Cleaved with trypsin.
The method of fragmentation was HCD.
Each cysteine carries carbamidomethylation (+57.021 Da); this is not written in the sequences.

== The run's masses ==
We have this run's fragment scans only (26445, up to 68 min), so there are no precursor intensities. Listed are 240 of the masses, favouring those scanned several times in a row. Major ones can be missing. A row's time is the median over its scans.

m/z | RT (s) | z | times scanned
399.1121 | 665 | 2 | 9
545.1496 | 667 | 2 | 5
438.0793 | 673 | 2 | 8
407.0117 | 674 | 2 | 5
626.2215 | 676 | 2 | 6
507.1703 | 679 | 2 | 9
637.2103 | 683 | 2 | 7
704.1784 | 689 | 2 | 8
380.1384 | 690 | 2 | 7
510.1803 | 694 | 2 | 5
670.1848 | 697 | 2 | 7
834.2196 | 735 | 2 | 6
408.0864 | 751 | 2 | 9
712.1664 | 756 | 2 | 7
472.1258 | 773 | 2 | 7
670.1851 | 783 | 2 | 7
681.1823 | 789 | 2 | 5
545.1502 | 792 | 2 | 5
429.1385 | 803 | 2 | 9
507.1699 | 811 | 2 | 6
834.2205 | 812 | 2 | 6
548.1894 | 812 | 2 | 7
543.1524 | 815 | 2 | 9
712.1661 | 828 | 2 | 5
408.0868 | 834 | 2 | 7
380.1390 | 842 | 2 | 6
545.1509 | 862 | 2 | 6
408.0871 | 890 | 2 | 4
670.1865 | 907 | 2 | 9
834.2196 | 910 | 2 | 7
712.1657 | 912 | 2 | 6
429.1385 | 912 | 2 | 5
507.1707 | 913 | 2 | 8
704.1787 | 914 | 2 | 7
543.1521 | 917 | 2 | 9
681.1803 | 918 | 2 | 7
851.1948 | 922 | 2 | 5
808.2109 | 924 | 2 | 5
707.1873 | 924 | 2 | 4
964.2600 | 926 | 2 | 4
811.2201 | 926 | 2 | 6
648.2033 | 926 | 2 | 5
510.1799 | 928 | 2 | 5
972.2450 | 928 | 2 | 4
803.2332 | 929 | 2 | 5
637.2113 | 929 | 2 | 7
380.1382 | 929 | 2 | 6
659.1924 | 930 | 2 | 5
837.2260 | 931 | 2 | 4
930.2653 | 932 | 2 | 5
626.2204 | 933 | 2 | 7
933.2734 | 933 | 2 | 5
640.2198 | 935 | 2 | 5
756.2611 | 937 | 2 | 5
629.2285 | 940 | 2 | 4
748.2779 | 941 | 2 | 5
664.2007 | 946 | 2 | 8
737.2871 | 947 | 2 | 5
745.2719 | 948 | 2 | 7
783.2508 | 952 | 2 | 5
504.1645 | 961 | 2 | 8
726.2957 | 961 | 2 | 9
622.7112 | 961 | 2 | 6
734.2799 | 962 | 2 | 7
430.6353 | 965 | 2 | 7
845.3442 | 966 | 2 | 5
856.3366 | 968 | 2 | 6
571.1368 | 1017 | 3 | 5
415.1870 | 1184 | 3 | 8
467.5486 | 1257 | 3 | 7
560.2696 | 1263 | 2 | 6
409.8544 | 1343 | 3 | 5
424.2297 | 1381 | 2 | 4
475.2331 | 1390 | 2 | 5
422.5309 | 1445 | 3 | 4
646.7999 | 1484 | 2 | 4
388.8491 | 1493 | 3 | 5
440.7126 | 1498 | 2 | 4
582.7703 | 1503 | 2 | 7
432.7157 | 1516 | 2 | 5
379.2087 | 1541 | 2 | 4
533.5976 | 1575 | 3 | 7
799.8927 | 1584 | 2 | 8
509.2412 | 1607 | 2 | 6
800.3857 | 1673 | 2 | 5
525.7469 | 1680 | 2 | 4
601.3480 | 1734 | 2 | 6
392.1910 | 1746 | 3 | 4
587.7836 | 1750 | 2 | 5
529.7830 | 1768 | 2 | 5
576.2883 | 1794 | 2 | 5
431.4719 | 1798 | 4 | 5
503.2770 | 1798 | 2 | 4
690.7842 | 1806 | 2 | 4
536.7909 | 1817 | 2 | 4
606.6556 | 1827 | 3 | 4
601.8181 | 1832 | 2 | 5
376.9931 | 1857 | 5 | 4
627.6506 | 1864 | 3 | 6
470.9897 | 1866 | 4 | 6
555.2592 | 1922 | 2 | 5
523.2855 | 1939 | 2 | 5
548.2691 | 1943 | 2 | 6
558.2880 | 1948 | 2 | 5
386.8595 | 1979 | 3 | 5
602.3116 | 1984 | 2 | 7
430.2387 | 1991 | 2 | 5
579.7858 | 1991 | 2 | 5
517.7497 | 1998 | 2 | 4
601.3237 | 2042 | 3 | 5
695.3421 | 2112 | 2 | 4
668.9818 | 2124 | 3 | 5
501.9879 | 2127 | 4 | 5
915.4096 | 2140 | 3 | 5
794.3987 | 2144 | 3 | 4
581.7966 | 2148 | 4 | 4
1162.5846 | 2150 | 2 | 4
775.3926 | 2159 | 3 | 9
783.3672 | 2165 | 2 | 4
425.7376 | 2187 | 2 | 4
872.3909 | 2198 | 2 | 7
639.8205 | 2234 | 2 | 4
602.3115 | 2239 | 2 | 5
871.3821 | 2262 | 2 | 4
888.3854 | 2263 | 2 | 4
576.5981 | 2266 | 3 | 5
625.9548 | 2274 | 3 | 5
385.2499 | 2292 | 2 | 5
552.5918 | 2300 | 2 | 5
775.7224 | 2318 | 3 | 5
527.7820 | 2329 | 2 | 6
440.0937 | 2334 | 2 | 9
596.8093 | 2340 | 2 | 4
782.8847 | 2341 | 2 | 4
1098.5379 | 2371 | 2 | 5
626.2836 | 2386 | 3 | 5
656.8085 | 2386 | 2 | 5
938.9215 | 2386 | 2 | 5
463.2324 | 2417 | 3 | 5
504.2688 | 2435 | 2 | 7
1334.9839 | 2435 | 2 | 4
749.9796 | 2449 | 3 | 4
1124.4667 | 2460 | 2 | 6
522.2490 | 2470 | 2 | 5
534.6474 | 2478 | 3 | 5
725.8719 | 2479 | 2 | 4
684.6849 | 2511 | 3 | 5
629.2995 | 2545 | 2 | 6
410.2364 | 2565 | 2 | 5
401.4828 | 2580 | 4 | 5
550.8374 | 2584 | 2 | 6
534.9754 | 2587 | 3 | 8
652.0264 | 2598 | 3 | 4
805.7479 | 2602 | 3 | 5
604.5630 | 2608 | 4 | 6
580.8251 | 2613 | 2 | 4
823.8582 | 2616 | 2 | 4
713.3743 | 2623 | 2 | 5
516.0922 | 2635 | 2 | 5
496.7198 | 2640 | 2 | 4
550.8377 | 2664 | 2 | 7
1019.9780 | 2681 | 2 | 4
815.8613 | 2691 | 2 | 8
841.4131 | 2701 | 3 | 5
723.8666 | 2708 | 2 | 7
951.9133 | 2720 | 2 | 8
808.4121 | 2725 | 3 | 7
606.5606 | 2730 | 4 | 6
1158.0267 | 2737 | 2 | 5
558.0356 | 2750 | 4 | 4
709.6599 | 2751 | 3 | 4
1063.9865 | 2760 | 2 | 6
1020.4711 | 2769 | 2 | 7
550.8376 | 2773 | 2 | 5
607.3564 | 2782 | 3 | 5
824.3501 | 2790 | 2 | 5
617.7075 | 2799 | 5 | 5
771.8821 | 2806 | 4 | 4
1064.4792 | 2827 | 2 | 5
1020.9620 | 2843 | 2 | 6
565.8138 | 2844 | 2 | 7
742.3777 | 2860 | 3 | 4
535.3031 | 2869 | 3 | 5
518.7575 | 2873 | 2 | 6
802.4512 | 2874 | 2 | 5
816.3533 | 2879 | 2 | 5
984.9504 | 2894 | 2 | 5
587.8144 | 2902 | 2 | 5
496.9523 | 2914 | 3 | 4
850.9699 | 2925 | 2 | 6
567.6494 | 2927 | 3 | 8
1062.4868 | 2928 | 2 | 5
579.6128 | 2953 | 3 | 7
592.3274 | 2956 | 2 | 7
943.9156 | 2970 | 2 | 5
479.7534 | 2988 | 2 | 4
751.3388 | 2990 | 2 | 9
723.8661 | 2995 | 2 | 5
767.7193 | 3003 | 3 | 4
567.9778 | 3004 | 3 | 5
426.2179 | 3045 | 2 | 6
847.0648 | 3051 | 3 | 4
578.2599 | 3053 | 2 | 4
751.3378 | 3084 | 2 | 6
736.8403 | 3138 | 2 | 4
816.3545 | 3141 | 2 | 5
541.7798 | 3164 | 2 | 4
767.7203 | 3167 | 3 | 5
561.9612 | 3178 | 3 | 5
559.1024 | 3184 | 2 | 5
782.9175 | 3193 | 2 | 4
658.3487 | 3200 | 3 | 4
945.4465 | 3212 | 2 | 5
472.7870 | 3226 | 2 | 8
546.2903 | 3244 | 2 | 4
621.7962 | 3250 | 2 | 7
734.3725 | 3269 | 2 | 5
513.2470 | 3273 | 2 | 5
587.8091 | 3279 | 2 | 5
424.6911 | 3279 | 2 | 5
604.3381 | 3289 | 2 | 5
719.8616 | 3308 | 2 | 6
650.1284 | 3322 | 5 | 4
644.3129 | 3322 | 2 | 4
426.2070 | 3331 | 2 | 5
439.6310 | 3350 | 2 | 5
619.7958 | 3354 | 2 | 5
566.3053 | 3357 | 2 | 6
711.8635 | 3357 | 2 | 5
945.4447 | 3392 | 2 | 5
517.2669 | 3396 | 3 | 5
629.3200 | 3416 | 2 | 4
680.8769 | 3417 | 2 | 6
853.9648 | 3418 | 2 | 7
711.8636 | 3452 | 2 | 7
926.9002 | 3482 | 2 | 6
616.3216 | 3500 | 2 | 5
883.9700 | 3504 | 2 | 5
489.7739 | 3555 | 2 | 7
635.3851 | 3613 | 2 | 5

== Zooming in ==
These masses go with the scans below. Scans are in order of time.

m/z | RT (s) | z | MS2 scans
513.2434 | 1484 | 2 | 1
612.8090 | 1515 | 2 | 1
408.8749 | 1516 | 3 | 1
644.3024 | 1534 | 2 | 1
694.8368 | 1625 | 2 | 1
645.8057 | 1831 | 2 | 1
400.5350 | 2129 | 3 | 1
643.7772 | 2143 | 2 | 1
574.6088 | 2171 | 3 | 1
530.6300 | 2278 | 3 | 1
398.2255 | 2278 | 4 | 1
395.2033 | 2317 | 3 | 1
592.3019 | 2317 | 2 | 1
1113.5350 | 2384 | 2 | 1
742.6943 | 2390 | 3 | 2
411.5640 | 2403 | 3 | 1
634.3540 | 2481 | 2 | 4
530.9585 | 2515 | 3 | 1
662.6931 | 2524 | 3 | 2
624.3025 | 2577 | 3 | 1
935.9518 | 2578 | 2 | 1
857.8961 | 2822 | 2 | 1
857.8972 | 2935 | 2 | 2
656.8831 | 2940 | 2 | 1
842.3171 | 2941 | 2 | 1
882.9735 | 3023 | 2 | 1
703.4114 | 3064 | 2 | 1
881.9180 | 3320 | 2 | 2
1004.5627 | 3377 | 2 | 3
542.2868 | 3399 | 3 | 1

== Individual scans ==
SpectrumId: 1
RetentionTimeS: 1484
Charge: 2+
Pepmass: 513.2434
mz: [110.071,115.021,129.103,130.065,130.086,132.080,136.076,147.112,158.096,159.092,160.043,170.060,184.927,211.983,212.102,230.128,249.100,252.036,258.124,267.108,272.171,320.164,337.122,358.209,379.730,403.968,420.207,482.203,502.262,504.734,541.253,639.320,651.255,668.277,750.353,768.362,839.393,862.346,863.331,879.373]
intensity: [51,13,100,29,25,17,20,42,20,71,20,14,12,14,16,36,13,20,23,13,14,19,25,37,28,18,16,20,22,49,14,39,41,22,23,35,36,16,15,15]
Best hit: WAEHGSPNK - 0.99
Fragment matches:
  110.071 immonium H
  129.103 y1-H2O
  130.086 y1-NH3
  147.112 y1
  159.092 immonium W
  212.102 int(PN)
  230.128 a2
  249.100 int(EH-H2O)
  258.124 b2
  267.108 int(EH)
  320.164 y6²⁺
  358.209 y3
  420.207 y8²⁺
  502.262 y5
  504.734 prec-NH3²⁺
  639.320 y6
  668.277 b6
  750.353 y7-H2O
  768.362 y7
  839.393 y8
  862.346 b8-NH3
  879.373 b8

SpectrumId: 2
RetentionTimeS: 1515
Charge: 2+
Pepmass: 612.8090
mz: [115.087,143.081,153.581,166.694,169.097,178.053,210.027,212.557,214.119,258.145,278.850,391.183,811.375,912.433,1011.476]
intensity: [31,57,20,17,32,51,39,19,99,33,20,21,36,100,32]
Best hit: AAAVTYEKDEK - 0.99
Fragment matches:
  115.087 a2
  143.081 b2
  214.119 b3
  258.145 y2-H2O
  391.183 y3
  811.375 y6
  912.433 y7

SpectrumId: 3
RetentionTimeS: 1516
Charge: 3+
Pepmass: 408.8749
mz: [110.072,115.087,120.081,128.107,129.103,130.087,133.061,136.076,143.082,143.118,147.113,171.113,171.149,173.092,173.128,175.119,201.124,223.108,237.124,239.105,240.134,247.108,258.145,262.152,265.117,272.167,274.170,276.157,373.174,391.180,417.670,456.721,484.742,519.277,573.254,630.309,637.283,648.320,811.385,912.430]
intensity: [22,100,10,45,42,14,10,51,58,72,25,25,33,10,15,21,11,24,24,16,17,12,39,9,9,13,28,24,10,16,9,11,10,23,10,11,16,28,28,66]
The same neutral mass as scan 2, at another charge and at about the same time. The peaks in common include that scan's b2, y3, y6 and y7.
Best hit: AAAVTYEKDEK - 0.99
Fragment matches:
  115.087 a2
  129.103 y1-H2O
  130.087 y1-NH3
  136.076 immonium Y
  143.082 b2
  143.118 int(AV-CO)
  147.113 y1
  171.113 int(AV)
  173.128 int(VT-CO)
  201.124 int(VT)
  237.124 int(TY-CO)
  247.108 int(TY-H2O)
  258.145 y2-H2O
  265.117 int(TY)
  276.157 y2
  373.174 y3-H2O
  391.180 y3
  456.721 y7²⁺
  519.277 y4
  630.309 y5-H2O
  648.320 y5
  811.385 y6
  912.430 y7

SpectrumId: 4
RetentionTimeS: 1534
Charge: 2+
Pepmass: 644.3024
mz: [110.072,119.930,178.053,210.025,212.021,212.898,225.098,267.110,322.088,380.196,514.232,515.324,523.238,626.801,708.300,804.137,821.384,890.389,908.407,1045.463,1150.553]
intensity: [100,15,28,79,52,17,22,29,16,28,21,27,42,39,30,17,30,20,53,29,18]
Best hit: IEHSLNCGTEK - 0.90
Fragment matches:
  110.072 immonium H
  225.098 int(HS)
  267.110 int(EH)
  380.196 b3
  514.232 y9-H2O²⁺
  523.238 y9²⁺
  708.300 y6
  821.384 y7
  890.389 y8-H2O
  908.407 y8
  1045.463 y9

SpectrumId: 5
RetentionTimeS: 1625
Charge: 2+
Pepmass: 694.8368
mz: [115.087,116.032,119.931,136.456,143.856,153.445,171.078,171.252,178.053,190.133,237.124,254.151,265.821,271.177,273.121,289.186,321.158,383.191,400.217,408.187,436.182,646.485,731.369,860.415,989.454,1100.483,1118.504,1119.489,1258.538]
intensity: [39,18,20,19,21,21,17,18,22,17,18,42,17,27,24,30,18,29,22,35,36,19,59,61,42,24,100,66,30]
Best hit: IR[Deamidated]EEEGNAAEAAK - 0.40
Fragment matches:
  254.151 b2-NH3
  271.177 b2
  289.186 y3
  383.191 b3-NH3
  400.217 b3
  731.369 y8
  860.415 y9
  989.454 y10
  1100.483 b10
  1118.504 y11
  1258.538 y12-NH3

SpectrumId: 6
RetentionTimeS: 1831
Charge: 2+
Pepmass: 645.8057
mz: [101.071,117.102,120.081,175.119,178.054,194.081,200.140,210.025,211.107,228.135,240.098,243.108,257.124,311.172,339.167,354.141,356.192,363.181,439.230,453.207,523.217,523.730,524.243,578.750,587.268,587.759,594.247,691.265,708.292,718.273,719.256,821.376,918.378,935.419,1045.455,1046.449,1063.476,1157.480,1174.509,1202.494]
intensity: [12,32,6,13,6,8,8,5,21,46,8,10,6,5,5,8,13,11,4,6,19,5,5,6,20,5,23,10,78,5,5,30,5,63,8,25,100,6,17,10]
Best hit: VQQNINACGMR - 0.99
Fragment matches:
  101.071 immonium Q
  175.119 y1
  200.140 a2
  211.107 b2-NH3
  228.135 b2
  243.108 int(QN)
  257.124 int(QQ)
  339.167 b3-NH3
  356.192 b3
  363.181 y3
  453.207 b4-NH3
  523.730 y9-NH3²⁺
  587.759 y10-NH3²⁺
  594.247 y5
  691.265 y6-NH3
  708.292 y6
  821.376 y7
  935.419 y8
  1046.449 y9-NH3
  1063.476 y9
  1174.509 y10-NH3

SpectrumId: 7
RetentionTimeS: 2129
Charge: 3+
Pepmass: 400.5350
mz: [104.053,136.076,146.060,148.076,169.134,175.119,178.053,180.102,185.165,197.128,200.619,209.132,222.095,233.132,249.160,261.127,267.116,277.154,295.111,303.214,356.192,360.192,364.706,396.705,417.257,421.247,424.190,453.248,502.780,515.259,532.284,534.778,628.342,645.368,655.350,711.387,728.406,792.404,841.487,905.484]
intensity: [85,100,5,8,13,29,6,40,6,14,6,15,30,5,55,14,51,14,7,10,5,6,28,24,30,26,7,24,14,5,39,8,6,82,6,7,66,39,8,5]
Best hit: MYLM[Oxidation]LDNKR - 0.99
Fragment matches:
  104.053 immonium M
  136.076 immonium Y
  175.119 y1
  200.619 y3-NH3²⁺
  209.132 y3²⁺
  233.132 int(LM[Oxidation]-CO)
  249.160 int(YL-CO)
  261.127 int(LM[Oxidation])
  267.116 a2
  277.154 int(YL)
  295.111 b2
  303.214 y2
  364.706 y6-CH4SO²⁺
  396.705 y6²⁺
  417.257 y3
  421.247 y7-CH4SO²⁺
  424.190 int(YLM[Oxidation])
  453.248 y7²⁺
  502.780 y8-CH4SO²⁺
  515.259 y4-NH3
  532.284 y4
  534.778 y8²⁺
  628.342 y5-NH3
  645.368 y5
  728.406 y6-CH4SO
  792.404 y6
  841.487 y7-CH4SO
  905.484 y7

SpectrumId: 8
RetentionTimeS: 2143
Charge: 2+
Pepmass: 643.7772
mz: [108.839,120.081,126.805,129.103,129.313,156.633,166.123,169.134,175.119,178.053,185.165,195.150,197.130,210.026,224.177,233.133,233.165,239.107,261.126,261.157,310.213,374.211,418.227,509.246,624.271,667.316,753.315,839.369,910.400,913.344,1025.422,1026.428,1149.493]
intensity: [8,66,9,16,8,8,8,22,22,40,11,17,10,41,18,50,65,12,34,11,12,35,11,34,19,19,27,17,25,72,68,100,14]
Best hit: M[Oxidation]LLCEDGNYR - 0.99
Fragment matches:
  175.119 y1
  197.130 b2-CH4SO
  233.133 a2
  261.126 b2
  310.213 b3-CH4SO
  374.211 b3
  509.246 y4
  624.271 y5
  753.315 y6
  913.344 y7
  1026.428 y8

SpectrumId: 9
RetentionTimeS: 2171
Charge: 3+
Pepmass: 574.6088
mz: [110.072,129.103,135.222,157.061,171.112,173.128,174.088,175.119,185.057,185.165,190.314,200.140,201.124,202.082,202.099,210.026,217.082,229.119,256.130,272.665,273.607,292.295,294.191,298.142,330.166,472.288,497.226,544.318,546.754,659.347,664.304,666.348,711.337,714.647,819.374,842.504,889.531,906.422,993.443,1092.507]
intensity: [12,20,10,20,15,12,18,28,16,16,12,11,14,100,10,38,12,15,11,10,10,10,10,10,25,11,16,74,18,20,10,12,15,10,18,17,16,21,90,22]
Best hit: SNVTDLVSSCDPSGKR - 0.99
Fragment matches:
  173.128 int(VT-CO)
  174.088 a2
  175.119 y1
  185.057 b2-NH3
  201.124 int(VT)
  202.082 b2
  217.082 int(TD)
  229.119 int(DL)
  272.665 y5²⁺
  330.166 int(TDL)
  497.226 y9²⁺
  544.318 y5
  546.754 y10²⁺
  659.347 y6
  711.337 y13²⁺
  819.374 y7
  993.443 y9
  1092.507 y10

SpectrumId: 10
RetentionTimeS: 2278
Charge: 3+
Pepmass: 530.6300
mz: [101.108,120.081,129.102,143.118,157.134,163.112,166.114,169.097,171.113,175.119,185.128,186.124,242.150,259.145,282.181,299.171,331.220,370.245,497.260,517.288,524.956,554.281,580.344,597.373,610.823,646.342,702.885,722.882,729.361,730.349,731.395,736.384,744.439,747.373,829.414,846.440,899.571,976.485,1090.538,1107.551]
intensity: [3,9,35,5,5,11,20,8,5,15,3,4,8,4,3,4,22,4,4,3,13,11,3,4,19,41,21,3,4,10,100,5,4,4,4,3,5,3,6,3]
Best hit: KGIAINFVTEADRR - 0.99
Fragment matches:
  101.108 a1
  120.081 immonium F
  143.118 int(GI-CO)
  157.134 int(IA-CO)
  166.114 y2²⁺
  169.097 b2-NH3
  171.113 int(GI)
  175.119 y1
  185.128 int(IA)
  186.124 b2
  242.150 int(GIA)
  259.145 y4²⁺
  282.181 b3-NH3
  299.171 int(AIN)
  331.220 y2
  370.245 b4
  497.260 y8²⁺
  517.288 y4
  524.956 prec-NH3³⁺
  554.281 y9²⁺
  580.344 b6-NH3
  597.373 b6
  610.823 y10²⁺
  646.342 y11²⁺
  702.885 y12²⁺
  722.882 y13-NH3²⁺
  729.361 y6-H2O
  730.349 y6-NH3
  731.395 y13²⁺
  744.439 b7
  747.373 y6
  829.414 y7-NH3
  846.440 y7
  976.485 y8-NH3
  1090.538 y9-NH3
  1107.551 y9

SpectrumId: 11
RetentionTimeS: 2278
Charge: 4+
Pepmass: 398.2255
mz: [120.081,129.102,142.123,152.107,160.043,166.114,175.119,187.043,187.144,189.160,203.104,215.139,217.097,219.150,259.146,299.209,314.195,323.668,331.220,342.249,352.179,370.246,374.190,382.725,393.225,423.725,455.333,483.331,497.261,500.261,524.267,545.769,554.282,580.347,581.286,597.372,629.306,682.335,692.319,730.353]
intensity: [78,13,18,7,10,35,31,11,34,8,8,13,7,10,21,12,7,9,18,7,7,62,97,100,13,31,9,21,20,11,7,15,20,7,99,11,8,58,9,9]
The same neutral mass as scan 10, at another charge and at about the same time. The peaks in common include scan 10's b4, b6, y1, y2, y2²⁺, y4²⁺, y8²⁺ and y9²⁺.
Best hit: KGIAINFVTEADRR - 0.99
Fragment matches:
  120.081 immonium F
  166.114 y2²⁺
  175.119 y1
  259.146 y4²⁺
  299.209 b3
  314.195 y2-NH3
  323.668 y5²⁺
  331.220 y2
  342.249 a4
  370.246 b4
  374.190 y6²⁺
  423.725 y7²⁺
  455.333 a5
  483.331 b5
  497.261 y8²⁺
  500.261 y4-NH3
  545.769 y9-NH3²⁺
  554.282 y9²⁺
  580.347 b6-NH3
  597.372 b6
  629.306 y5-NH3
  730.353 y6-NH3

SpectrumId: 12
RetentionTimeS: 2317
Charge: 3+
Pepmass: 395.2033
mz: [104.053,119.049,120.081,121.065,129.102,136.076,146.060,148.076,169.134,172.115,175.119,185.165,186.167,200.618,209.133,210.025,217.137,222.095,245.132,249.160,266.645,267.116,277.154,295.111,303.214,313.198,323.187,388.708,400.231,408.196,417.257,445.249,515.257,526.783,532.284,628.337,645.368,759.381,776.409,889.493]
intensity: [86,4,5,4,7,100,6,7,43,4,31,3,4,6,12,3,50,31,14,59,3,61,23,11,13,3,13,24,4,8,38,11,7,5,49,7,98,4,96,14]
Against scan 7, the neutral mass is about 16.00 Da lighter. Shared peaks include that scan's b2, y1, y2, y3, y3²⁺, y4 and y5. Moved by the same mass, divided by the ion's charge: scan 7's y6 to 776.409, y6²⁺ to 388.708, y7 to 889.493, y7²⁺ to 445.249, y8²⁺ to 526.783.
Best hit: MYLMLDNKR - 0.99
Fragment matches:
  104.053 immonium M
  136.076 immonium Y
  175.119 y1
  200.618 y3-NH3²⁺
  209.133 y3²⁺
  217.137 int(LM-CO)
  245.132 int(LM)
  249.160 int(YL-CO)
  266.645 y4²⁺
  267.116 a2
  277.154 int(YL)
  295.111 b2
  303.214 y2
  323.187 y5²⁺
  388.708 y6²⁺
  400.231 y3-NH3
  408.196 b3
  417.257 y3
  445.249 y7²⁺
  515.257 y4-NH3
  526.783 y8²⁺
  532.284 y4
  628.337 y5-NH3
  645.368 y5
  759.381 y6-NH3
  776.409 y6
  889.493 y7

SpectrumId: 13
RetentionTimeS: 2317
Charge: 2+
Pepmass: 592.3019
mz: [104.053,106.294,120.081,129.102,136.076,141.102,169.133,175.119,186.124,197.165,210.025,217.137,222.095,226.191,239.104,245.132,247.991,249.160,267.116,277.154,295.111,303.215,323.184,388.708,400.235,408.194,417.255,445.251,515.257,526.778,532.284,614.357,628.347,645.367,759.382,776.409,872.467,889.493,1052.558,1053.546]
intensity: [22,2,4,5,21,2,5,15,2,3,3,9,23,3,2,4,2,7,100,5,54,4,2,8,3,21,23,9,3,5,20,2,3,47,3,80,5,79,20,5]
The same neutral mass as scan 12, at another charge and at about the same time. The peaks in common include scan 12's y4, y5, y5²⁺, y6, y6²⁺, y7, y7²⁺ and y8²⁺.
Best hit: MYLMLDNKR - 0.99
Fragment matches:
  104.053 immonium M
  136.076 immonium Y
  175.119 y1
  217.137 int(LM-CO)
  245.132 int(LM)
  249.160 int(YL-CO)
  267.116 a2
  277.154 int(YL)
  295.111 b2
  303.215 y2
  323.184 y5²⁺
  388.708 y6²⁺
  400.235 y3-NH3
  408.194 b3
  417.255 y3
  445.251 y7²⁺
  515.257 y4-NH3
  526.778 y8²⁺
  532.284 y4
  628.347 y5-NH3
  645.367 y5
  759.382 y6-NH3
  776.409 y6
  872.467 y7-NH3
  889.493 y7
  1052.558 y8

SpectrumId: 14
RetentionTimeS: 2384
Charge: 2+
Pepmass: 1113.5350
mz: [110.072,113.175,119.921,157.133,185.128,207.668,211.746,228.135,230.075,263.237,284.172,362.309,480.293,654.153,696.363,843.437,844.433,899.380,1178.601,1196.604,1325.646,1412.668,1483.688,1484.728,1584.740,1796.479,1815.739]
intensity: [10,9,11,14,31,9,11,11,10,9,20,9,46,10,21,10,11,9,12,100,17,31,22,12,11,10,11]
Best hit: LALNDDTASEPQQFSEPVHK - 0.90
Fragment matches:
  110.072 immonium H
  157.133 a2
  185.128 b2
  228.135 int(LN)
  230.075 int(ND)
  284.172 y2
  480.293 y4
  696.363 y6
  843.437 y7
  844.433 y7 M+1
  1178.601 y10-H2O
  1196.604 y10
  1325.646 y11
  1412.668 y12
  1584.740 y14

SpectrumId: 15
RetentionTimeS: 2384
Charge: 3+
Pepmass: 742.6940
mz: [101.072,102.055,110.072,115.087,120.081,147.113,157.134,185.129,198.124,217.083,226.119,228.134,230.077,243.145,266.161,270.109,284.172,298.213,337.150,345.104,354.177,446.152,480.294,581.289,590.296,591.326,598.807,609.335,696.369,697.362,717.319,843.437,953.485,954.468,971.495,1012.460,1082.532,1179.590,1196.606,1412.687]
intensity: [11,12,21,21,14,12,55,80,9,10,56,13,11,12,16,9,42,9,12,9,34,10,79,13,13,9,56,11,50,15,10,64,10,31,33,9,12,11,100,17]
The same neutral mass as scan 14, in a different charge state and at about the same time. Shared peaks include scan 14's b2, y2, y4, y6, y7, y10 and y12.
Best hit: LALNDDTASEPQQFSEPVHK - 0.99
Fragment matches:
  101.072 immonium Q
  102.055 immonium E
  110.072 immonium H
  120.081 immonium F
  147.113 y1
  157.134 a2
  185.129 b2
  198.124 int(PQ-CO)
  217.083 int(DT)
  226.119 int(PQ)
  228.134 int(LN)
  230.077 int(ND)
  266.161 y2-H2O
  284.172 y2
  298.213 b3
  345.104 int(NDD)
  354.177 int(PQQ)
  446.152 int(NDDT)
  480.294 y4
  590.296 y10-NH3²⁺
  591.326 y5-H2O
  598.807 y10²⁺
  609.335 y5
  696.369 y6
  717.319 int(PQQFSE)
  843.437 y7
  953.485 y8-H2O
  954.468 y8-NH3
  971.495 y8
  1012.460 b10-H2O
  1082.532 y9-NH3
  1179.590 y10-NH3
  1196.606 y10
  1412.687 y12

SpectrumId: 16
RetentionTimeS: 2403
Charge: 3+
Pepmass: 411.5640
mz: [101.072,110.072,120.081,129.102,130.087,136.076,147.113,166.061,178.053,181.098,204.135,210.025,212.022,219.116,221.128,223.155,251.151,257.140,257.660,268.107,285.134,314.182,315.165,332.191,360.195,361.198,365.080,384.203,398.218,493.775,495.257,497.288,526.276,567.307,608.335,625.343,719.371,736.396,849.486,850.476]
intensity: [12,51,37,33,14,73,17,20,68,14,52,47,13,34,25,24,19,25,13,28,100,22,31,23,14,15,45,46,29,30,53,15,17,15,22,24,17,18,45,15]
Best hit: VFHIQIYQGK - 0.99
Fragment matches:
  101.072 immonium Q
  110.072 immonium H
  120.081 immonium F
  129.102 y1-H2O
  130.087 y1-NH3
  136.076 immonium Y
  147.113 y1
  204.135 y2
  223.155 int(HI-CO)
  251.151 int(HI)
  257.140 int(FH-CO)
  285.134 int(FH)
  314.182 y3-H2O
  315.165 y3-NH3
  332.191 y3
  360.195 y6-NH3²⁺
  384.203 b3
  398.218 int(FHI)
  493.775 y8²⁺
  495.257 y4
  497.288 b4
  526.276 int(FHIQ)
  567.307 y9²⁺
  608.335 y5
  625.343 b5
  719.371 y6-NH3
  736.396 y6
  849.486 y7

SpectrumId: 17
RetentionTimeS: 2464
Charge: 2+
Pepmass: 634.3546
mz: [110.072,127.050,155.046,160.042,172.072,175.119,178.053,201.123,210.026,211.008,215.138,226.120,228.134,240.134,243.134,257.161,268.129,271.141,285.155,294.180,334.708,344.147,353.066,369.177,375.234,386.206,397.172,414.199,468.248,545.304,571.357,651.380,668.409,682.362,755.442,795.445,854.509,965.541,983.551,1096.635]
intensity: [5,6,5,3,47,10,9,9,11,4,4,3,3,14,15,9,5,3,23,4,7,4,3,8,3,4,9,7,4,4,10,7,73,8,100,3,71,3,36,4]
Best hit: GNLEVSPPVTVR - 0.99
Fragment matches:
  155.046 b2-NH3
  172.072 b2
  175.119 y1
  201.123 int(VT)
  215.138 int(LE-CO)
  228.134 int(NL)
  243.134 int(LE)
  257.161 a3
  268.129 b3-NH3
  285.155 b3
  294.180 int(PPV)
  334.708 y6²⁺
  375.234 y3
  386.206 a4
  397.172 b4-NH3
  414.199 b4
  571.357 y5
  651.380 y6-NH3
  668.409 y6
  755.442 y7
  854.509 y8
  965.541 y9-H2O
  983.551 y9
  1096.635 y10

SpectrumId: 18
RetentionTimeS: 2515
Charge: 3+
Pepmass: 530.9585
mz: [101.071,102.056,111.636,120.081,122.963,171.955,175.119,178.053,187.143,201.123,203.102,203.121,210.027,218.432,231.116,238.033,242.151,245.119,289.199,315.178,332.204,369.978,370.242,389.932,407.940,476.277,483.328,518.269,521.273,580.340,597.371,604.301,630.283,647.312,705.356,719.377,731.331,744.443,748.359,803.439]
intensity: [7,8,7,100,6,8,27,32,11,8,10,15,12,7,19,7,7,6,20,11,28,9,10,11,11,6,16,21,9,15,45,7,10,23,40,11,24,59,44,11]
Compared with scan 11, the neutral mass is about 0.98 Da heavier. Recurring here: scan 11's b4, b5, b6 and y1. Shifted by that mass: that scan's y2 to 332.204.
Best hit: KGIAINFVTEADR[Deamidated]R - 0.90
Fragment matches:
  102.056 immonium E
  120.081 immonium F
  175.119 y1
  201.123 int(VT)
  242.151 int(GIA)
  315.178 y2-NH3
  332.204 y2
  370.242 b4
  483.328 b5
  518.269 y4
  597.371 b6
  630.283 y5-NH3
  647.312 y5
  731.331 y6-NH3
  744.443 b7
  748.359 y6

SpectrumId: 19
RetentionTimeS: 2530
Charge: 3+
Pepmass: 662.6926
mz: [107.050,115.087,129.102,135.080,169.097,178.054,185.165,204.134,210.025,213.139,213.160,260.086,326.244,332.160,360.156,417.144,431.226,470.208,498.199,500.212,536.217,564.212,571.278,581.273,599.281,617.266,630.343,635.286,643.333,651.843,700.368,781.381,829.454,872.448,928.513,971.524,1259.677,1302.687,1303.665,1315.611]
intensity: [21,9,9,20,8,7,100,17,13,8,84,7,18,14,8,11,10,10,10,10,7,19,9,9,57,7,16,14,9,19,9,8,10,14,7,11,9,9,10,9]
Best hit: LVLVDGSPAYVATHTTR[Deamidated]GK - 0.40
Fragment matches:
  129.102 y1-H2O
  169.097 int(PA)
  185.165 a2
  204.134 y2
  213.160 b2
  260.086 int(DGS)
  326.244 b3
  332.160 int(PAY)
  431.226 int(PAYV)
  643.333 y12-NH3²⁺
  651.843 y12²⁺
  700.368 y6
  781.381 y15²⁺
  872.448 y8
  971.524 y9
  1302.687 y12

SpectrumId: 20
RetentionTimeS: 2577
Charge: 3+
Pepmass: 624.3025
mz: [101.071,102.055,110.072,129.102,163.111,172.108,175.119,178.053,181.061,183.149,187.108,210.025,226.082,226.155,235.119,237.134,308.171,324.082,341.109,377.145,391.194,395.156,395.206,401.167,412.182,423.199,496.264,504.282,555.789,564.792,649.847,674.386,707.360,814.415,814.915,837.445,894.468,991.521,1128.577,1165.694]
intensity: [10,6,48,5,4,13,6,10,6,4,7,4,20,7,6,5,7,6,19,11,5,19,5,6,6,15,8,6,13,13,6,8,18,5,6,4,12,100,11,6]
Best hit: ENDVDAVHPGYGLLSER - 0.99
Fragment matches:
  102.055 a1
  110.072 immonium H
  175.119 y1
  226.082 b2-H2O
  235.119 int(HP)
  237.134 int(VH)
  308.171 int(AVH)
  341.109 b3-H2O
  391.194 y3
  401.167 int(DVDA)
  423.199 int(DAVH)
  496.264 y9²⁺
  504.282 y4
  555.789 y10-H2O²⁺
  564.792 y10²⁺
  649.847 y12²⁺
  674.386 y6
  707.360 y13²⁺
  814.415 y15²⁺
  814.915 y15²⁺ M+1
  837.445 y7
  894.468 y8
  991.521 y9
  1128.577 y10

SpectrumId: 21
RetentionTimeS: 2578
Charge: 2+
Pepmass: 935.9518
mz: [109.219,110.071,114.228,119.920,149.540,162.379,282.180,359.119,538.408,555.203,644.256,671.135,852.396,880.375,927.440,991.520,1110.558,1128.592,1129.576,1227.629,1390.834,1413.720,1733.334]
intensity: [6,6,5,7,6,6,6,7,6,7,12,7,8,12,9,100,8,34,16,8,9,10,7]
Best hit: ENDVDAVHPGYGLLSER - 0.90
Fragment matches:
  110.071 immonium H
  359.119 b3
  555.203 b5-H2O
  644.256 b6
  880.375 b8
  927.440 prec-NH3²⁺
  991.520 y9
  1110.558 y10-H2O
  1128.592 y10
  1227.629 y11
  1413.720 y13

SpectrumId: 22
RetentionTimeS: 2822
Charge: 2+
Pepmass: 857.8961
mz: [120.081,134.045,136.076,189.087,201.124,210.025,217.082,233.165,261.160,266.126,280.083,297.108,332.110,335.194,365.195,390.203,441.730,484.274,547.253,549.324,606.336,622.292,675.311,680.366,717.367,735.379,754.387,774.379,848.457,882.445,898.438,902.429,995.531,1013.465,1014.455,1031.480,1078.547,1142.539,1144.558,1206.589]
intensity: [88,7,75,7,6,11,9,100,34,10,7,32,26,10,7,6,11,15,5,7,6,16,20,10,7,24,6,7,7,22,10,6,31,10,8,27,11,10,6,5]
Best hit: SEDLQDM[Oxidation]SLMTLSTK - 0.85
Fragment matches:
  189.087 a2
  217.082 b2
  332.110 b3
  335.194 y3
  549.324 y5
  680.366 y6
  1078.547 y10-CH4SO
  1142.539 y10

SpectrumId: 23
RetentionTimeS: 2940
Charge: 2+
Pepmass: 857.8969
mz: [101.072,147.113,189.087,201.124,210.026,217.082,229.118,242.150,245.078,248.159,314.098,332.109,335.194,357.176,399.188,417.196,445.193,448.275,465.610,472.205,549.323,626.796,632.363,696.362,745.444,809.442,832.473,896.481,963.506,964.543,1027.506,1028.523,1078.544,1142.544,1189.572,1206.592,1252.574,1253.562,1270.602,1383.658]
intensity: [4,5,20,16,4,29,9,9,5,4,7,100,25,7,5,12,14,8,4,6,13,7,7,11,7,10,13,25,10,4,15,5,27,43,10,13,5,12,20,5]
Same precursor as scan 22, but 2 min later. A modification may sit on another residue here, which would move the fragments between the two sites. Recurring here: scan 22's b2, b3, y3, y5 and y10.
Best hit: SEDLQDMSLM[Oxidation]TLSTK - 0.99
Fragment matches:
  101.072 immonium Q
  147.113 y1
  189.087 a2
  201.124 int(SL)
  217.082 b2
  229.118 int(DL)
  242.150 int(LQ)
  245.078 int(ED)
  248.159 y2
  314.098 b3-H2O
  332.109 b3
  335.194 y3
  357.176 int(DLQ)
  417.196 a4
  445.193 b4
  448.275 y4
  472.205 int(DLQD)
  549.323 y5
  626.796 y11-H2O²⁺
  632.363 y6-CH4SO
  696.362 y6
  745.444 y7-CH4SO
  809.442 y7
  832.473 y8-CH4SO
  896.481 y8
  1027.506 y9
  1078.544 y10-CH4SO
  1142.544 y10
  1253.562 y11-NH3
  1270.602 y11

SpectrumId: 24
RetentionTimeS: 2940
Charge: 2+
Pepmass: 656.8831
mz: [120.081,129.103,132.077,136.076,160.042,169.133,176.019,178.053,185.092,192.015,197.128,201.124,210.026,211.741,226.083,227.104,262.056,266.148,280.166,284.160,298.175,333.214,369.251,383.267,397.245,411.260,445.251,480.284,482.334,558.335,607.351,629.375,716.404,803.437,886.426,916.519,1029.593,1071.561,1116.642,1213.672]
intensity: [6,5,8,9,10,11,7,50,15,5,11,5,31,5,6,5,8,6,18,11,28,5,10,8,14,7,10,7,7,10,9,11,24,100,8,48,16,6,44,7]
Best hit: VPSLISSAIAQAR - 0.99
Fragment matches:
  169.133 a2
  185.092 int(PS)
  197.128 b2
  201.124 int(SL)
  266.148 b3-H2O
  280.166 int(PSL-H2O)
  284.160 b3
  298.175 int(PSL)
  369.251 a4
  397.245 b4
  411.260 int(PSLI)
  445.251 y4
  558.335 y5
  607.351 y12²⁺
  629.375 y6
  716.404 y7
  803.437 y8
  916.519 y9
  1116.642 y11

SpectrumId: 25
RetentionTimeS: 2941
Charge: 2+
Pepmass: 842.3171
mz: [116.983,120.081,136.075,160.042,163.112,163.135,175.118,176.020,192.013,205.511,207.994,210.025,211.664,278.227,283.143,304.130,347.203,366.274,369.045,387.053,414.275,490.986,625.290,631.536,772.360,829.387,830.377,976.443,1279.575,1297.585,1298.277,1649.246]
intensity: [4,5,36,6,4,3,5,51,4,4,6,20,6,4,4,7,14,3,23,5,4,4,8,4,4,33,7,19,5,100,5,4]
Best hit: unassigned

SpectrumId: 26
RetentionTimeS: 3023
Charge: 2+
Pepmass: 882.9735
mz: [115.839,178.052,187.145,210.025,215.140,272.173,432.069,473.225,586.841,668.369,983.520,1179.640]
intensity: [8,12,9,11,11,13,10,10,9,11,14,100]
Best hit: TLEELPVSVEPVAEPR - 0.90
Fragment matches:
  187.145 a2
  215.140 b2
  272.173 y2
  473.225 b4
  668.369 y6
  983.520 y9
  1179.640 y11

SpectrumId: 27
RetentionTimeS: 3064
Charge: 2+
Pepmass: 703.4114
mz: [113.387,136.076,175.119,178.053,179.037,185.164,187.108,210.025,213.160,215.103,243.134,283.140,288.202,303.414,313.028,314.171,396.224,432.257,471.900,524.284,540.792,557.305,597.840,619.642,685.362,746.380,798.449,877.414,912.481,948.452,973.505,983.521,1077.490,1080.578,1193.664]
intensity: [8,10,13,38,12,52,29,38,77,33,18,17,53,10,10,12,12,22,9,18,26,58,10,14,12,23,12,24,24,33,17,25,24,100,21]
Best hit: LVLPANLQPGDLR - 0.99
Fragment matches:
  175.119 y1
  185.164 a2
  213.160 b2
  283.140 int(PAN)
  288.202 y2
  396.224 int(LPAN)
  524.284 int(PANLQ)
  540.792 y10²⁺
  557.305 y5
  685.362 y6
  798.449 y7
  912.481 y8
  983.521 y9
  1080.578 y10
  1193.664 y11

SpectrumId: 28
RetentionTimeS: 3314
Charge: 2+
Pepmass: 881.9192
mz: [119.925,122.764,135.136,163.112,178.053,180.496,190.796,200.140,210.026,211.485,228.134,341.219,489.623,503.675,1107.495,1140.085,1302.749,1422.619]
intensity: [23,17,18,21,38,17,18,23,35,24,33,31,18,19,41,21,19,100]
Best hit: QVLHFCALGSDEMQK - 0.60
Fragment matches:
  200.140 a2
  228.134 b2
  341.219 b3
  1422.619 y12

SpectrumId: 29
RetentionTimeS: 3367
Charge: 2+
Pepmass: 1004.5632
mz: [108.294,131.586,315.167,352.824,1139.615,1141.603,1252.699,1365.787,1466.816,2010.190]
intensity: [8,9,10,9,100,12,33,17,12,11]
Best hit: ISNVQTIIPALELANQQR - 0.90
Fragment matches:
  315.167 b3
  1139.615 y10
  1252.699 y11
  1365.787 y12
  1466.816 y13

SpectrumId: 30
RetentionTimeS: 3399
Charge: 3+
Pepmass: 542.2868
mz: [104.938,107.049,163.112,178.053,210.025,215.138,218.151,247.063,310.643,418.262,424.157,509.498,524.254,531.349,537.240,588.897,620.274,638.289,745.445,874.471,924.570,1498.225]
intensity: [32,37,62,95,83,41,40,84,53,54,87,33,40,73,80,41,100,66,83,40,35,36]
Best hit: HN[Deamidated]GNITLEDVISIAK - 0.85 or HNGN[Deamidated]ITLEDVISIAK - 0.10
The fragments leave the site open.
Fragment matches, assuming the first:
  215.138 int(IT)
  218.151 y2
  310.643 b6-H2O²⁺
  418.262 y4
  424.157 b4
  531.349 y5
  537.240 b5
  620.274 b6-H2O
  638.289 b6
  745.445 y7

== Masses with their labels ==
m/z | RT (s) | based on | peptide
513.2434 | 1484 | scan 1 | WAEHGSPNK
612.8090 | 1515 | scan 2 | AAAVTYEKDEK
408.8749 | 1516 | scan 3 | AAAVTYEKDEK
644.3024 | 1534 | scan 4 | IEHSLNCGTEK
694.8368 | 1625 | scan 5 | IR[Deamidated]EEEGNAAEAAK (only a guess)
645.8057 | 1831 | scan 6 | VQQNINACGMR
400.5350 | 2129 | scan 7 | MYLM[Oxidation]LDNKR
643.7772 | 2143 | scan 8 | M[Oxidation]LLCEDGNYR
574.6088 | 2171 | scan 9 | SNVTDLVSSCDPSGKR
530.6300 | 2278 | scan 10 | KGIAINFVTEADRR
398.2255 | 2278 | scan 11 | KGIAINFVTEADRR
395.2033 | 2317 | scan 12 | MYLMLDNKR
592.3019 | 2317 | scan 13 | MYLMLDNKR
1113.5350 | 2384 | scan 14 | LALNDDTASEPQQFSEPVHK
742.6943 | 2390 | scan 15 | LALNDDTASEPQQFSEPVHK
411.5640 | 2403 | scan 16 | VFHIQIYQGK
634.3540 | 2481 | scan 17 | GNLEVSPPVTVR
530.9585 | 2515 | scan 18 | KGIAINFVTEADR[Deamidated]R
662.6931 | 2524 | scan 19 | LVLVDGSPAYVATHTTR[Deamidated]GK (only a guess)
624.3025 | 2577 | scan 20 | ENDVDAVHPGYGLLSER
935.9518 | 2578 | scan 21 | ENDVDAVHPGYGLLSER
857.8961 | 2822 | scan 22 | SEDLQDM[Oxidation]SLMTLSTK
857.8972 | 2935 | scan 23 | SEDLQDMSLM[Oxidation]TLSTK
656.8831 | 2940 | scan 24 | VPSLISSAIAQAR
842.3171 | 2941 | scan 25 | not assigned
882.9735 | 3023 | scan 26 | TLEELPVSVEPVAEPR
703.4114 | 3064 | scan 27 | LVLPANLQPGDLR
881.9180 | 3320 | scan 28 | QVLHFCALGSDEMQK (uncertain)
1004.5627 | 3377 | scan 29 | ISNVQTIIPALELANQQR
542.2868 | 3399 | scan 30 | HN[Deamidated]GNITLEDVISIAK (site uncertain)